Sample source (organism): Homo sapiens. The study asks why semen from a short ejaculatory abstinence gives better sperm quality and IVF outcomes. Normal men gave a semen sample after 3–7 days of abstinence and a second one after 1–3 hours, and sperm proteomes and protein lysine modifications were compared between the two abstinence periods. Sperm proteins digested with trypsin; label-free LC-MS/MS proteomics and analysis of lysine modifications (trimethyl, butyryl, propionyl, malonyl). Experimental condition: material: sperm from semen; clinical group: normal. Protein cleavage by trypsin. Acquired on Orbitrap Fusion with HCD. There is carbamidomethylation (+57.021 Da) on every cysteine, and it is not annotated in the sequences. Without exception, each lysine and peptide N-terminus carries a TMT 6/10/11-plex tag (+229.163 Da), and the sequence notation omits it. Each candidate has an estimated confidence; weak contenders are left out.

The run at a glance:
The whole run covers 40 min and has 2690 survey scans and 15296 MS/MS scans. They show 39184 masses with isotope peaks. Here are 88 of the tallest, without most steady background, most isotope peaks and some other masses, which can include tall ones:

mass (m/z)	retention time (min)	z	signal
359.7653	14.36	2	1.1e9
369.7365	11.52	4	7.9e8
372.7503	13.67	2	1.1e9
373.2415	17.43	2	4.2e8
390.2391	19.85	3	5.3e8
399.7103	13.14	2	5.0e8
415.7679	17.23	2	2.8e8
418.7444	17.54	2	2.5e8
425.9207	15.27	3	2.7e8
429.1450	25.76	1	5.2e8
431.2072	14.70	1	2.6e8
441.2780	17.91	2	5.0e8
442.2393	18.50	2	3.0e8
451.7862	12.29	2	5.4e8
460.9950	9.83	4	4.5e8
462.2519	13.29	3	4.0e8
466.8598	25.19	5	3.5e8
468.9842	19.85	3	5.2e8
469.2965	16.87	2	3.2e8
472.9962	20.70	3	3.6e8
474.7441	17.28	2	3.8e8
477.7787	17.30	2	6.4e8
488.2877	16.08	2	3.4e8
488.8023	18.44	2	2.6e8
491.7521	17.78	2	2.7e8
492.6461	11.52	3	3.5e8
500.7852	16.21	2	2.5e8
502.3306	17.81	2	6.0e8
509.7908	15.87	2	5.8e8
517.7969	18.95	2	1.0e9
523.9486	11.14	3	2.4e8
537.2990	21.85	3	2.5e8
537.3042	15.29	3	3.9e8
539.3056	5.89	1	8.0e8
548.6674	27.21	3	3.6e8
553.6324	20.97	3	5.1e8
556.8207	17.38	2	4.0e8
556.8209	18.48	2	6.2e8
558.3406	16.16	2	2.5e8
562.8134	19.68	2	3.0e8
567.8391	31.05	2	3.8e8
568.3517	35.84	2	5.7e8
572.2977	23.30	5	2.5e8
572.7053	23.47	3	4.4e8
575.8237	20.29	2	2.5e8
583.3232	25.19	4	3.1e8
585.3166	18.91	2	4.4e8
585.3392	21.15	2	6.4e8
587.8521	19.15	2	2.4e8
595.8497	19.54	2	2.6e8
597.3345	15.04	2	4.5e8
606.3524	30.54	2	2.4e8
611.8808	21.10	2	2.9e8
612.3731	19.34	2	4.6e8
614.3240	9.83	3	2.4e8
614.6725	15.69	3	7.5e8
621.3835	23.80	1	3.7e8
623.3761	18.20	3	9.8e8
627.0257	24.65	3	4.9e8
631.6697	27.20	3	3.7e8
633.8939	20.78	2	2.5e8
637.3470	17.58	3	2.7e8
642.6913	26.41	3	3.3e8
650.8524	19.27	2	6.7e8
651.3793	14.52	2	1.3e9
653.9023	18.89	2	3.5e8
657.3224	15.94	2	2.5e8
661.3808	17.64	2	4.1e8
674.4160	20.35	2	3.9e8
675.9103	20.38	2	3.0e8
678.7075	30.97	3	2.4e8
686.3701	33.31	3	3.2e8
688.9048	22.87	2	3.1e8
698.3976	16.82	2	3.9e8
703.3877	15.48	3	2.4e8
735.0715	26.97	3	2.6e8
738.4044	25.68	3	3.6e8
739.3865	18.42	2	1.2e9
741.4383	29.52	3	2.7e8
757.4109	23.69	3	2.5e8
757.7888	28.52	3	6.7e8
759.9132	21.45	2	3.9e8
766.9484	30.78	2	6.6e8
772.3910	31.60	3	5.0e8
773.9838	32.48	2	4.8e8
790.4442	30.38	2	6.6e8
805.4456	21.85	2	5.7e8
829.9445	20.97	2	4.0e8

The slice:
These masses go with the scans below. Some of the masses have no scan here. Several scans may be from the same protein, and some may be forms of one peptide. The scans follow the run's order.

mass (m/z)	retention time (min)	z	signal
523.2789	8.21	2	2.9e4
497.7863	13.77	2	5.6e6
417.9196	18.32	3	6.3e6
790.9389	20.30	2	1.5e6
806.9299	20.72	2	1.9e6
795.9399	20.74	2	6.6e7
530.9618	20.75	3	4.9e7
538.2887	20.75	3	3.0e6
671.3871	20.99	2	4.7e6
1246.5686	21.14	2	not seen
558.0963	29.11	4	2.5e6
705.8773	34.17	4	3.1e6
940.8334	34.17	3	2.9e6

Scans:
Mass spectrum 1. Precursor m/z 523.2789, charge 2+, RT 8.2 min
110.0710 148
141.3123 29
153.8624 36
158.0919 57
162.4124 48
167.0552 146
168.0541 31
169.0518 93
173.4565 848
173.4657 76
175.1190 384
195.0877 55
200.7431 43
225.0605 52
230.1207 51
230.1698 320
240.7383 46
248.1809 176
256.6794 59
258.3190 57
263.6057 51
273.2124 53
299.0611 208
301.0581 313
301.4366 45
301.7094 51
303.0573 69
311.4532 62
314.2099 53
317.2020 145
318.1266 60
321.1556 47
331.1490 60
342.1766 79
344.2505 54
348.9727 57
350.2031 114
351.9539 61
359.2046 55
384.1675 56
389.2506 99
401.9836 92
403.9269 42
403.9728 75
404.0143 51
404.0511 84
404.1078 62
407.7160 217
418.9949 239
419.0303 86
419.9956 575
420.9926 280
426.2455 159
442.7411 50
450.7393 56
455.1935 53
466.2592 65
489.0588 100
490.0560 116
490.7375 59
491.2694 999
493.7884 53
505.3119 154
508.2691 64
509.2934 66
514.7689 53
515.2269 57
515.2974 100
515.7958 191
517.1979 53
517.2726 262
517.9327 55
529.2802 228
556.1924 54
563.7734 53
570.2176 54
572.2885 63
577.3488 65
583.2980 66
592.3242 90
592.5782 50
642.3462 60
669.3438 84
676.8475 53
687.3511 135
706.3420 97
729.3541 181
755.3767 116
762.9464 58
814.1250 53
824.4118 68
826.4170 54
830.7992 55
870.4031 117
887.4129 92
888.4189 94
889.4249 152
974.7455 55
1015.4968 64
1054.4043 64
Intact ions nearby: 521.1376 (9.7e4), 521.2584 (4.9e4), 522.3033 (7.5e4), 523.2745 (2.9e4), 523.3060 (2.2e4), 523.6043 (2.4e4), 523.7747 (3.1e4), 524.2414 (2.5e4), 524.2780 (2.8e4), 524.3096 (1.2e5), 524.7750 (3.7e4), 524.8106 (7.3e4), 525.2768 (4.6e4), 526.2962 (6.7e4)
Peak assignments: 175.1190 y(1) +R | 359.2046 y(3) +PS | 517.2726 y(5) +AS | 729.3541 y(7) +PD | 317.2020 b(1) +S | 529.2802 b(3) +PD | 687.3511 b(5) +AS | 158.0919 y(1)-NH3 | 342.1766 y(3)-NH3 | 669.3438 b(5)-H2O | 514.7689 parent-NH3(2+) | 230.1698 intact tag
Match: SPDASPSR (30%)
Probably co-isolated: RPTDDSNQPPGR, 3+, precursor 523.60. Ions: 426.2455 y(4) | 755.3767 y(7) | 870.4031 y(8) | 1015.4968 b(7)

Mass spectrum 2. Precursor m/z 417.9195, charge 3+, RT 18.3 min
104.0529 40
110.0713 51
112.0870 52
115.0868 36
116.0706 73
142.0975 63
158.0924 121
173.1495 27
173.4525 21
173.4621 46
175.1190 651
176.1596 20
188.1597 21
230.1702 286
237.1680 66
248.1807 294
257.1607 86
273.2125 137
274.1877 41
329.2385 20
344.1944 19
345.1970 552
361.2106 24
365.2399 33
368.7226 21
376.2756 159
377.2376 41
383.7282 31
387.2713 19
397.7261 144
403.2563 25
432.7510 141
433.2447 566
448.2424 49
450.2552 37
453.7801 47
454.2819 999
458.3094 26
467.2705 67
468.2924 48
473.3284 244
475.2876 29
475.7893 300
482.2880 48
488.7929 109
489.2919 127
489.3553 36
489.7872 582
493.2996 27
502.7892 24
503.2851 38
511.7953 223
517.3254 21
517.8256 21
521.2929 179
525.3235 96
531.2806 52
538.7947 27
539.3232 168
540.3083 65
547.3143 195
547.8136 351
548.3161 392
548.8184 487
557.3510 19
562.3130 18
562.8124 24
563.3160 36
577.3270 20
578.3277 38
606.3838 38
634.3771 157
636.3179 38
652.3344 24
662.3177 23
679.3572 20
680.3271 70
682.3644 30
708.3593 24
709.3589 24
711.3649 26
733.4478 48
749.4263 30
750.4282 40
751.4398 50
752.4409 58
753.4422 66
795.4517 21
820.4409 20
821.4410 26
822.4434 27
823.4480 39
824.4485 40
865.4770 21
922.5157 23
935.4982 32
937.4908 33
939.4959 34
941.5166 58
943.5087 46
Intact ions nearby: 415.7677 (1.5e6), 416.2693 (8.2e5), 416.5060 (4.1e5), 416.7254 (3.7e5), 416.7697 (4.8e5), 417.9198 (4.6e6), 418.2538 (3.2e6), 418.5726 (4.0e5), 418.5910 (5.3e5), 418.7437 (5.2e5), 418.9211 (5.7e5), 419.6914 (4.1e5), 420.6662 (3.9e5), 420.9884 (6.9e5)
Peak assignments: none made
Match: no peptide assigned

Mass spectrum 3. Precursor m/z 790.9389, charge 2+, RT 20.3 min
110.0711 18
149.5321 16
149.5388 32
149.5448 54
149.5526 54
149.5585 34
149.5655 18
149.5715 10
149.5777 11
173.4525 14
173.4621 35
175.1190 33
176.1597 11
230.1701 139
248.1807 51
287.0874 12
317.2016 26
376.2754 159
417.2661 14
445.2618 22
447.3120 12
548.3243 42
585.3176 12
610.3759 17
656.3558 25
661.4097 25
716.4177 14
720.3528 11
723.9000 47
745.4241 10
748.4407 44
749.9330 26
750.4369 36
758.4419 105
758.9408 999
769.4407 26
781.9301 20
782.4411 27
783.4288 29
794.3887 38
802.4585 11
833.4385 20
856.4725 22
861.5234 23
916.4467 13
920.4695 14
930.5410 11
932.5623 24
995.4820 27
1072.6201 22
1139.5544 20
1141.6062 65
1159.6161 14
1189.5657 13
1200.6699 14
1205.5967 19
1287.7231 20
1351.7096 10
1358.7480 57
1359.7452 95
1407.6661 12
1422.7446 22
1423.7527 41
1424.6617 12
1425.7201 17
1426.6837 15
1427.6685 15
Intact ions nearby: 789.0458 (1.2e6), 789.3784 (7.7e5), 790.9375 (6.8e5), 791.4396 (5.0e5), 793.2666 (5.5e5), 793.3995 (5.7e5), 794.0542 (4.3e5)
Peak assignments: 376.2754 y(1) +K | 548.3243 y(3) +GD | 661.4097 y(4) +L | 748.4407 y(5) +S | 861.5234 y(6) +L | 932.5623 y(7) +A | 317.2016 b(1) +S | 445.2618 b(2) +Q | 720.3528 b(5) +GM[Oxidation]A | 833.4385 b(6) +L | 920.4695 b(7) +S | 1205.5967 b(10) +LGD | 1072.6201 y(9)-CH4SO | 1200.6699 y(10)-CH4SO | 585.3176 b(4)-CH4SO | 656.3558 b(5)-CH4SO | 769.4407 b(6)-CH4SO | 856.4725 b(7)-CH4SO | 1141.6062 b(10)-CH4SO | 417.2661 a(2) | 758.9408 parent-CH4SO(2+) | 781.9301 parent-H2O(2+) | 230.1701 intact tag
Match: SQGM[Oxidation]ALSLGDK (99%)

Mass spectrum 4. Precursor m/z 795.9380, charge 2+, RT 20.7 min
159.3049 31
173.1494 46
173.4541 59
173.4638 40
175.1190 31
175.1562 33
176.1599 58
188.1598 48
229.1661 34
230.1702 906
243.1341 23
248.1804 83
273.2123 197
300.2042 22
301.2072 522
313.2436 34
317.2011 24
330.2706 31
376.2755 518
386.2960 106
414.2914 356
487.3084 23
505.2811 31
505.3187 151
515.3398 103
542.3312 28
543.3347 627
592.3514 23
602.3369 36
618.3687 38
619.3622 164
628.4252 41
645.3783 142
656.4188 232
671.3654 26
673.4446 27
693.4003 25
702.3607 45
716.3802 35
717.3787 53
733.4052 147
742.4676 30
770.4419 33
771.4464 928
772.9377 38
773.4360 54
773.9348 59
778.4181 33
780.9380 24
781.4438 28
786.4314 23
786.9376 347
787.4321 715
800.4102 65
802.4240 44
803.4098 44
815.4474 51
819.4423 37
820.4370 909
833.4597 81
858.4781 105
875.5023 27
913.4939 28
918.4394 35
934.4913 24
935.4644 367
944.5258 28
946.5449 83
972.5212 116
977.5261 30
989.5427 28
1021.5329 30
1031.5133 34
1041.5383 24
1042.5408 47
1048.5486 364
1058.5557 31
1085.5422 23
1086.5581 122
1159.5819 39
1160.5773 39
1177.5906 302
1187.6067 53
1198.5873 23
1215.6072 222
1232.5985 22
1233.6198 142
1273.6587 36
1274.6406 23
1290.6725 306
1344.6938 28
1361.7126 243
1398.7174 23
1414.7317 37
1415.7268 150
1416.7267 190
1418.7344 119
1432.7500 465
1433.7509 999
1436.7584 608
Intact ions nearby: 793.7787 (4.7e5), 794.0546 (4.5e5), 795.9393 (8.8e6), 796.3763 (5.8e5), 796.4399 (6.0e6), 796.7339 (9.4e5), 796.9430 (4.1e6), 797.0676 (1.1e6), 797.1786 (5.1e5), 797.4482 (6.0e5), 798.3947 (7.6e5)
Peak assignments: 376.2755 y(1) +K | 505.3187 y(2) +E | 619.3622 y(3) +N | 733.4052 y(4) +N | 820.4370 y(5) +S | 935.4644 y(6) +D | 1048.5486 y(7) +L | 1177.5906 y(8) +E | 1290.6725 y(9) +L | 301.2072 b(1) +A | 414.2914 b(2) +L | 543.3347 b(3) +E | 656.4188 b(4) +L | 771.4464 b(5) +D | 858.4781 b(6) +S | 972.5212 b(7) +N | 1086.5581 b(8) +N | 1215.6072 b(9) +E | 487.3084 y(2)-H2O | 602.3369 y(3)-NH3 | 716.3802 y(4)-NH3 | 802.4240 y(5)-H2O | 803.4098 y(5)-NH3 | 918.4394 y(6)-NH3 | 1031.5133 y(7)-NH3 | 1159.5819 y(8)-H2O | 1273.6587 y(9)-NH3 | 1198.5873 b(9)-NH3 | 273.2123 a(1) | 386.2960 a(2) | 515.3398 a(3) | 628.4252 a(4) | 944.5258 a(7) | 1187.6067 a(9) | 786.9376 parent-H2O(2+) | 787.4321 parent-NH3(2+) | 243.1341 internal-LE | 230.1702 intact tag | 1160.5773 y(8)-H2O M+1
Match: ALELDSNNEK (99%)

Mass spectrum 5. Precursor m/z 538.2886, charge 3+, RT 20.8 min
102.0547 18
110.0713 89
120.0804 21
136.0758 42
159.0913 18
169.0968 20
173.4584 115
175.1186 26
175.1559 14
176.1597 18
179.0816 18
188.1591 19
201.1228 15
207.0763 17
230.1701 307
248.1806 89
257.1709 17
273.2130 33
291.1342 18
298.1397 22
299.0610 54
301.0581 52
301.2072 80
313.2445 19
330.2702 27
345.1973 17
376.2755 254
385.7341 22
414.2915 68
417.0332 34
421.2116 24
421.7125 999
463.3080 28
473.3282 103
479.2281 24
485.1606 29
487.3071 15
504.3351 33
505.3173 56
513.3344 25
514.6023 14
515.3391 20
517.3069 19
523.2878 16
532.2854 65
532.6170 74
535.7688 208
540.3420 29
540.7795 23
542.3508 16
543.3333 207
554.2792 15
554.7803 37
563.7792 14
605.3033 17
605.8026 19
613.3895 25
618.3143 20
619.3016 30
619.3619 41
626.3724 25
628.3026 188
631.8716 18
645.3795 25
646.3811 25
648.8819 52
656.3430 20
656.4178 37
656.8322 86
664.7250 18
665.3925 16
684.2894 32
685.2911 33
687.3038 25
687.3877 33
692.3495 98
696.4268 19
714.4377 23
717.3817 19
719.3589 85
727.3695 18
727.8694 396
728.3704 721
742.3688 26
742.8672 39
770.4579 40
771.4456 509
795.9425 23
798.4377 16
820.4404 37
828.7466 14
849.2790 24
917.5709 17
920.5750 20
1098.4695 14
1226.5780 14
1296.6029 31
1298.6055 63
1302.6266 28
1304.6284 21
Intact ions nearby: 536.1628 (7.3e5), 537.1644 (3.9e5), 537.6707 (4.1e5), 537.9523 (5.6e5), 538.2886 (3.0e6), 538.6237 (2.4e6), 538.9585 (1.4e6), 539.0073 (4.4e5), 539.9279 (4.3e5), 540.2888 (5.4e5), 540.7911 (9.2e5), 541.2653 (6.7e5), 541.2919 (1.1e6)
Compared with scan 4, the neutral mass is about 21.98 Da heavier. The peaks in common include that scan's b(1), b(2), b(3), b(4), y(1), y(2), y(3) and y(5).
Peak assignments: 376.2755 y(1) +K | 505.3173 y(2) +E | 619.3619 y(3) +N | 820.4404 y(5) +SN | 479.2281 y(6)(2+) +D[Cation:Na] | 535.7688 y(7)(2+) +L | 656.8322 y(9)(2+) +LE | 301.2072 b(1) +A | 414.2915 b(2) +L | 543.3333 b(3) +E | 656.4178 b(4) +L | 487.3071 y(2)-H2O | 273.2130 a(1) | 515.3391 a(3) | 532.2854 parent-H2O(3+) | 532.6170 parent-NH3(3+) | 102.0547 immonium E | 230.1701 intact tag
Match: ALELDSNNEK, carrying a sodium ion in place of a proton (+21.982 Da) at an undetermined site (90%)

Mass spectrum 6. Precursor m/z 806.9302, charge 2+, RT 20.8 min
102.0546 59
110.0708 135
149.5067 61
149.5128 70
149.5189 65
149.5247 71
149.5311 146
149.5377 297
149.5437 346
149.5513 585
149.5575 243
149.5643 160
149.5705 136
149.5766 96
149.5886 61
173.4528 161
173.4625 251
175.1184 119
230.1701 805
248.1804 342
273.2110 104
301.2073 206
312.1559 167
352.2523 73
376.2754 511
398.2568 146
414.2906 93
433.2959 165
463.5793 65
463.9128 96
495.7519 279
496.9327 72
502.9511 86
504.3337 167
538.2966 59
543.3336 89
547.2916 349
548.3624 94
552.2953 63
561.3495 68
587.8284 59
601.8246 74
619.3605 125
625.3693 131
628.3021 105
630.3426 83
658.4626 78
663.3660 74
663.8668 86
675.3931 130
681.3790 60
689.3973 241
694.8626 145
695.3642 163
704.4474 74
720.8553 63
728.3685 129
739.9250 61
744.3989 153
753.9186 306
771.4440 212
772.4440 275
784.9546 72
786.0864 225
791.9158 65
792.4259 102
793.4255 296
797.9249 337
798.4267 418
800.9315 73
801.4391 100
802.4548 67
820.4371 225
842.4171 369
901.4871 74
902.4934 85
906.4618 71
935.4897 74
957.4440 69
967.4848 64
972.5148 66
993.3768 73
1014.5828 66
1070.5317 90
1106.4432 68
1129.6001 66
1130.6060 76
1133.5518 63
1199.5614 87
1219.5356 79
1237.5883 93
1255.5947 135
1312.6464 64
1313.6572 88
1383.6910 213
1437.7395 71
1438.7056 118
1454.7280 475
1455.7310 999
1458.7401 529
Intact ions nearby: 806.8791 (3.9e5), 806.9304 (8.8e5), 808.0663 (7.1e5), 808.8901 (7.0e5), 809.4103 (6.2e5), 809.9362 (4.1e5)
The same neutral mass as scan 5, at another charge and at about the same time. Shared peaks include that scan's b(1), b(2), b(3), y(1), y(3) and y(5).
Peak assignments: 376.2754 y(1) +K | 619.3605 y(3) +NE | 820.4371 y(5) +SN | 957.4440 y(6) +D[Cation:Na] | 1070.5317 y(7) +L | 1199.5614 y(8) +E | 1312.6464 y(9) +L | 301.2073 b(1) +A | 414.2906 b(2) +L | 543.3336 b(3) +E | 793.4255 b(5) +LD[Cation:Na] | 1237.5883 b(9) | 273.2110 a(1) | 797.9249 parent-H2O(2+) | 102.0546 immonium E | 230.1701 intact tag | 798.4267 parent-H2O(2+) M+1 | 1313.6572 y(9) M+1
Match: ALELDSNNEK and a sodium ion in place of a proton (+21.982 Da), position not fixed by the fragments (75%)

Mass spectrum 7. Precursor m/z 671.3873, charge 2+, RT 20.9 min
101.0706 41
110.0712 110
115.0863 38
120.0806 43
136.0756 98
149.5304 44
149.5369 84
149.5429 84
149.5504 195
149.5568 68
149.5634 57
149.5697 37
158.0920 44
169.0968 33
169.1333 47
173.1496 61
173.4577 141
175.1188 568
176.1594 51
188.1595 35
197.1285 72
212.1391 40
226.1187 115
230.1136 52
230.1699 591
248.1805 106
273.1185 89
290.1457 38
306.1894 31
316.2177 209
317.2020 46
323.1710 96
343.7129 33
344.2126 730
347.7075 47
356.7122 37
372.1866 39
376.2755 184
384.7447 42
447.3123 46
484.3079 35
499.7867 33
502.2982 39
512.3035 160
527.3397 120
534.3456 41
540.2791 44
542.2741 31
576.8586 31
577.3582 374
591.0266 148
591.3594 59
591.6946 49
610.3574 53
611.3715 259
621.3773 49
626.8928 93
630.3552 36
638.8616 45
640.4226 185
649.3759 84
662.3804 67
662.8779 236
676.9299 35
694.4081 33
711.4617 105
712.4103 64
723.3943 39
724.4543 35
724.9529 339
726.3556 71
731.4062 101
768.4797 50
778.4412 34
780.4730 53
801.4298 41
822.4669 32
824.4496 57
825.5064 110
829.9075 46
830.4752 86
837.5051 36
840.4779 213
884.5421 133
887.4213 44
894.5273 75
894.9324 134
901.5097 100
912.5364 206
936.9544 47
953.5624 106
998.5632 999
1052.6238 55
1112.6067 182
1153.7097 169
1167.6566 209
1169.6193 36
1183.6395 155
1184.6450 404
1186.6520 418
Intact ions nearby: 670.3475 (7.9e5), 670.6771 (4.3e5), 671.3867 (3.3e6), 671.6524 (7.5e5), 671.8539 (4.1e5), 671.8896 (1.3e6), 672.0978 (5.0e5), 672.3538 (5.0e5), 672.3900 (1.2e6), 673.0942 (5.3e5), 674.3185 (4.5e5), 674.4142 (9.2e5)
Peak assignments: 175.1188 y(1) +R | 290.1457 y(2) +D | 502.2982 y(4) +LV | 630.3552 y(5) +Q | 731.4062 y(6) +T | 830.4752 y(7) +V | 901.5097 y(8) +A | 998.5632 y(9) +P | 499.7867 y(9)(2+) | 344.2126 b(1) +N | 512.3035 b(3) +PA | 611.3715 b(4) +V | 840.4779 b(6) +TQ | 953.5624 b(7) +L | 1052.6238 b(8) +V | 1167.6566 b(9) +D | 158.0920 y(1)-NH3 | 273.1185 y(2)-NH3 | 372.1866 y(3)-NH3 | 694.4081 b(5)-H2O | 822.4669 b(6)-H2O | 316.2177 a(1) | 484.3079 a(3) | 662.3804 parent-H2O(2+) | 662.8779 parent-NH3(2+) | 610.3574 internal-PAVTQL | 101.0706 immonium Q | 230.1699 intact tag
Match: NPAVTQLVDR (99%)

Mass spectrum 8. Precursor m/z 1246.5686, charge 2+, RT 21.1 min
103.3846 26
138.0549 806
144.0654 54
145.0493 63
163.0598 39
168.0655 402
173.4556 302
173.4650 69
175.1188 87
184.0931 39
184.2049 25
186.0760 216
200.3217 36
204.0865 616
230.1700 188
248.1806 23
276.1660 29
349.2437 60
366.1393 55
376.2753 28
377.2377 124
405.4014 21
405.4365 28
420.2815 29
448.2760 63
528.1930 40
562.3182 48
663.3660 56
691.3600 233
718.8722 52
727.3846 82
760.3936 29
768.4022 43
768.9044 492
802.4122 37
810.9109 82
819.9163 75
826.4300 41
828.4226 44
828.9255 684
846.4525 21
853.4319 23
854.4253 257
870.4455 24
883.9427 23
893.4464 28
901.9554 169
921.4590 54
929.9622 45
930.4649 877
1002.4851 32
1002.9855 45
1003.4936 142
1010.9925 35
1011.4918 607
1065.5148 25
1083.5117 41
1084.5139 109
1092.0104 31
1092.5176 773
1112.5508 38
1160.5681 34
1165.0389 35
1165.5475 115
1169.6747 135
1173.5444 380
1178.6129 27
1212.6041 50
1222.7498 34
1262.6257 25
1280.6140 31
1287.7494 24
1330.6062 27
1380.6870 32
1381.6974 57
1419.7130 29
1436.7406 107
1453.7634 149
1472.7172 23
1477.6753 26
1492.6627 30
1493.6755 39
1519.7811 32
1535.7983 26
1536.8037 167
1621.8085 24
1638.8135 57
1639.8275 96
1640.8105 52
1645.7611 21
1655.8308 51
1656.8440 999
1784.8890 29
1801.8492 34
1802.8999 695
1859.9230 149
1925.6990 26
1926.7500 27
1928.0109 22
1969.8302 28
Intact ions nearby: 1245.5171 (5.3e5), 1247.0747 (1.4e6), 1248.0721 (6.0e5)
Peak assignments: 175.1188 y(1) +R | 276.1660 y(2) +T | 377.2377 b(1) +F | 448.2760 b(2) +A | 562.3182 b(3) +N | 691.3600 b(4) +E | 854.4253 b(5) +Y | 1065.5148 b(7) +PN | 1178.6129 b(8) +I | 1262.6257 b(9)-NH3 | 349.2437 a(1) | 420.2815 a(2) | 663.3660 a(4) | 826.4300 a(5) | 138.0549 oxonium HexNAc fragment | 144.0654 oxonium HexNAc fragment | 168.0655 oxonium HexNAc-2H2O | 186.0760 oxonium HexNAc-H2O | 204.0865 oxonium HexNAc | 366.1393 oxonium HexHexNAc | 528.1930 oxonium Hex2HexNAc | 727.3846 Y0(2+) | 828.9255 Y1(2+) | 901.9554 Y1+Fuc(2+) | 930.4649 Y2(2+) | 1003.4936 Y2+Fuc(2+) | 1011.4918 Y3(2+) | 1092.5176 Y4(2+) | 1173.5444 Y5(2+) | 1453.7634 Y0 | 1656.8440 Y1 | 1802.8999 Y1+Fuc | 1859.9230 Y2 | 230.1700 intact tag
Match: FANEYPN[Glycan:HexNAc2Hex3Fuc1]ITR (90%)

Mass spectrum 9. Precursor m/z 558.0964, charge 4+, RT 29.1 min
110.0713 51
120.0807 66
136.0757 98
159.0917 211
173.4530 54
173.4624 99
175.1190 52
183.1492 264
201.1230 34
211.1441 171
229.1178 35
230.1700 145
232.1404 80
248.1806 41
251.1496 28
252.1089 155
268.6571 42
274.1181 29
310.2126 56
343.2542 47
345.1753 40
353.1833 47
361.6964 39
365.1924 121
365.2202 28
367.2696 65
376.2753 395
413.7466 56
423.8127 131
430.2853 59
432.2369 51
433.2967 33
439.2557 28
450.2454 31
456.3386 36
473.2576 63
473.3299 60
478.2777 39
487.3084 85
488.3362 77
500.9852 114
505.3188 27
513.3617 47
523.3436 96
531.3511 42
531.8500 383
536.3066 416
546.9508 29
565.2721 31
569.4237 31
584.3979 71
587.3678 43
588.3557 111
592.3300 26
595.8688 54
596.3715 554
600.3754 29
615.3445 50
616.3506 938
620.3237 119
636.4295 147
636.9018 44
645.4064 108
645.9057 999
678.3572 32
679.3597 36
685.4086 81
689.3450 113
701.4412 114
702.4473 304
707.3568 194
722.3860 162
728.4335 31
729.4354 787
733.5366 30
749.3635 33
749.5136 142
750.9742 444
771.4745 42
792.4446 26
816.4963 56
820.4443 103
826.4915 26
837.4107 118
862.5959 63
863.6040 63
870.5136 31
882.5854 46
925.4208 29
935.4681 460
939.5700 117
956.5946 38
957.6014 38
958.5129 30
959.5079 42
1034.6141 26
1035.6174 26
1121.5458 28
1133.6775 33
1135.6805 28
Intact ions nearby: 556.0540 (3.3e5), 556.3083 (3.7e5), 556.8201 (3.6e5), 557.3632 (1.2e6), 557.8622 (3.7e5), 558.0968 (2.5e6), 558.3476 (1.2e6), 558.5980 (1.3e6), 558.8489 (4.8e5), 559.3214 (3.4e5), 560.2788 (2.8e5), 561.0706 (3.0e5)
Peak assignments: 376.2753 y(1) +K | 733.5366 y(2) +K | 367.2696 y(2)(2+) | 423.8127 y(3)(2+) +I | 488.3362 y(4)(2+) +E | 531.8500 y(5)(2+) +S | 596.3715 y(6)(2+) +E | 645.9057 y(7)(2+) +V | 702.4473 y(8)(2+) +I | 750.9742 y(9)(2+) +P | 500.9852 y(9)(3+) | 430.2853 b(2) +SL | 487.3084 b(3) +G | 616.3506 b(4) +E | 729.4354 b(5) +I | 826.4915 b(6) +P | 939.5700 b(7) +I | 587.3678 y(6)-H2O(2+) | 636.9018 y(7)-H2O(2+) | 588.3557 a(4) | 701.4412 a(5) | 183.1492 internal-IP-CO | 201.1230 internal-VE-CO | 211.1441 internal-IP | 229.1178 internal-VE | 310.2126 internal-PIV | 439.2557 internal-PIVE | 230.1700 intact tag
Match: SLGEIPIVESEIKK (99%)

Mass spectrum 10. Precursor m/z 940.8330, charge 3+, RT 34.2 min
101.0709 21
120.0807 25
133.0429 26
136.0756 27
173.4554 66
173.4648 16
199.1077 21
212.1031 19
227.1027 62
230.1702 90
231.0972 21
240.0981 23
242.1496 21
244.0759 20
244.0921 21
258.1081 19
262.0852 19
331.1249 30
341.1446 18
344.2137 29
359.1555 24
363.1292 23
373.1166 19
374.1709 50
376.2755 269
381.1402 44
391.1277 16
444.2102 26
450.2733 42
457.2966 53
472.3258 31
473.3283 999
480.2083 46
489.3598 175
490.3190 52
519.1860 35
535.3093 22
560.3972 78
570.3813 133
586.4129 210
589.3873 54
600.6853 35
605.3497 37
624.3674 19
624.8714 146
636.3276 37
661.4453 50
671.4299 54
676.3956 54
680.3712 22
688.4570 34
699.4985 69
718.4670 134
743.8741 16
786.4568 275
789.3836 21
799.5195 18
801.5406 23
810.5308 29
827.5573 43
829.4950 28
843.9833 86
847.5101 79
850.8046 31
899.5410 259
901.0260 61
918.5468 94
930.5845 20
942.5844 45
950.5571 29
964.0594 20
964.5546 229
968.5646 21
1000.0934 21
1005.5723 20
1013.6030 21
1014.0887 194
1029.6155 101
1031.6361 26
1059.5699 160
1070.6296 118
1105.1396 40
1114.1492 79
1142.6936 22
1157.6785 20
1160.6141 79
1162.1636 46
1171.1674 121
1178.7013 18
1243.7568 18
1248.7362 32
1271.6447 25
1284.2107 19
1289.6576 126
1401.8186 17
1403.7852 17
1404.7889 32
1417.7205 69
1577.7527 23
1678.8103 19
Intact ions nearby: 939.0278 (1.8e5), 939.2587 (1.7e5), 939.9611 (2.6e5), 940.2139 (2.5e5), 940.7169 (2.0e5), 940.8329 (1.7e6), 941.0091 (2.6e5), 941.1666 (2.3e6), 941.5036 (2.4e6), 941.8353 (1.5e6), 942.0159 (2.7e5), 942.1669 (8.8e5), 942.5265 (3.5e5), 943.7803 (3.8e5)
Peak assignments: 376.2755 y(1) +K | 473.3283 y(2) +P | 586.4129 y(3) +L | 699.4985 y(4) +L | 827.5573 y(5) +Q | 942.5844 y(6) +D | 1029.6155 y(7) +S | 1142.6936 y(8) +L | 1243.7568 y(9) +T | 1403.7852 y(10) +C | 344.2137 b(1) +N | 457.2966 b(2) +L | 570.3813 b(3) +I | 671.4299 b(4) +T | 786.4568 b(5) +D | 899.5410 b(6) +I | 1059.5699 b(7) +C | 1160.6141 b(8) +T | 1289.6576 b(9) +E | 1417.7205 b(10) +Q | 1577.7527 b(11) +C | 1678.8103 b(12) +T | 810.5308 y(5)-NH3 | 1271.6447 b(9)-H2O | 231.0972 internal-TE | 240.0981 internal-EQ-H2O | 242.1496 internal-QL | 244.0759 internal-CT-H2O | 244.0921 internal-DQ | 258.1081 internal-EQ | 262.0852 internal-CT | 331.1249 internal-SDQ | 341.1446 internal-TEQ-H2O | 359.1555 internal-TEQ | 373.1166 internal-CTE-H2O | 391.1277 internal-CTE | 444.2102 internal-LSDQ | 519.1860 internal-CTEQ | 101.0709 immonium Q | 133.0429 immonium C(cam) | 230.1702 intact tag
Match: NLITDICTEQCTLSDQLLPK (99%)

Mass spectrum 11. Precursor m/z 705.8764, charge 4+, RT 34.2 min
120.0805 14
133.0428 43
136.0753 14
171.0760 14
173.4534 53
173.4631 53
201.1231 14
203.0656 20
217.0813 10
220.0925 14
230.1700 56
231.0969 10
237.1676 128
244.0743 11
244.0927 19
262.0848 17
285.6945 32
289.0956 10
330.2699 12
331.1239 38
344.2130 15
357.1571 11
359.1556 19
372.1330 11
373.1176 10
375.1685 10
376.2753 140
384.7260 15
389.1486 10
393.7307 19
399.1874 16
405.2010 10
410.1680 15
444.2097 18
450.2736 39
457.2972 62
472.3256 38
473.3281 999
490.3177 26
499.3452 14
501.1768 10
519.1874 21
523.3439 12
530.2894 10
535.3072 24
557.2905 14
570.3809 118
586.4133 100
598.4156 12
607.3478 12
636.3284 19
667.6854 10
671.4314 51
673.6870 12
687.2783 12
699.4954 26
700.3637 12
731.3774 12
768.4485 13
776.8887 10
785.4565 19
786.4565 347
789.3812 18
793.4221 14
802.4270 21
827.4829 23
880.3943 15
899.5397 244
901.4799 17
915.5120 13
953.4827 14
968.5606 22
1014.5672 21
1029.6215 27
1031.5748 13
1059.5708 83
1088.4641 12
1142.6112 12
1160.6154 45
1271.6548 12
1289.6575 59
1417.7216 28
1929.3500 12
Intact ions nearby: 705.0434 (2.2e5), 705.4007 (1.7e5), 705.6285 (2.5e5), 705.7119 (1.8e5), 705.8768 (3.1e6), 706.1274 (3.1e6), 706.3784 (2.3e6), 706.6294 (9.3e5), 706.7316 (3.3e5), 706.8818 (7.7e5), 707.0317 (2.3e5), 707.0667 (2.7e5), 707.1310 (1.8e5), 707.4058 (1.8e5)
The same neutral mass as scan 10, in a different charge state and at about the same time. The peaks in common include that scan's b(8), b(9), b(10), y(1), y(2), y(3), y(4) and y(7).
Peak assignments: 376.2753 y(1) +K | 473.3281 y(2) +P | 237.1676 y(2)(2+) | 586.4133 y(3) +L | 699.4954 y(4) +L | 1029.6215 y(7) +SDQ | 344.2130 b(1) +N | 457.2972 b(2) +L | 570.3809 b(3) +I | 671.4314 b(4) +T | 786.4565 b(5) +D | 899.5397 b(6) +I | 1059.5708 b(7) +C | 1160.6154 b(8) +T | 1289.6575 b(9) +E | 1417.7216 b(10) +Q | 768.4485 b(5)-H2O | 1142.6112 b(8)-H2O | 1271.6548 b(9)-H2O | 1031.5748 a(7) | 201.1231 internal-LS | 203.0656 internal-SD | 217.0813 internal-TD | 231.0969 internal-TE | 244.0743 internal-CT-H2O | 244.0927 internal-DQ | 262.0848 internal-CT | 289.0956 internal-QC | 331.1239 internal-SDQ | 357.1571 internal-ICT-H2O | 359.1556 internal-TEQ | 375.1685 internal-ICT | 389.1486 internal-DIC | 444.2097 internal-LSDQ | 519.1874 internal-CTEQ | 133.0428 immonium C(cam) | 230.1700 intact tag
Match: NLITDICTEQCTLSDQLLPK (99%)

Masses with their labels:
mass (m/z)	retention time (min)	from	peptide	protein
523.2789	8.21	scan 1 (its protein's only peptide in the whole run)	SPDASPSR (only a guess)	GNAS, if the peptide is right (rests on one peptide)
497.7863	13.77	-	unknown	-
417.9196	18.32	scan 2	unknown	-
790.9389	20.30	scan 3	SQGM[Oxidation]ALSLGDK	COPB1
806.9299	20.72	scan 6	ALELDSNNEK, carrying a sodium ion in place of a proton (+21.982 Da) at an undetermined site (uncertain)	FKBP4, if the peptide is right
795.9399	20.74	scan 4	ALELDSNNEK	FKBP4
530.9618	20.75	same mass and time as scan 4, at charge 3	ALELDSNNEK	FKBP4
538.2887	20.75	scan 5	ALELDSNNEK + a sodium ion in place of a proton (+21.982 Da) (site open)	FKBP4
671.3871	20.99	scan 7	NPAVTQLVDR	CPD
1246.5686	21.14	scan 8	FANEYPN[Glycan:HexNAc2Hex3Fuc1]ITR	CPD
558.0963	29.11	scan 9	SLGEIPIVESEIKK	COPB1
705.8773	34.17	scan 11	NLITDICTEQCTLSDQLLPK	NCKAP1
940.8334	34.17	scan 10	NLITDICTEQCTLSDQLLPK	NCKAP1

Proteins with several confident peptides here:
- Scans 3 and 9: 2 peptides of Coatomer subunit beta (COPB1, P53618). These scans cover residues 482-495 and 933-943 of its 953 residues.
- Scans 7 and 8: 2 peptides of Carboxypeptidase D (CPD, O75976). These scans cover residues 516-525 and 1018-1027 of its 1380 residues.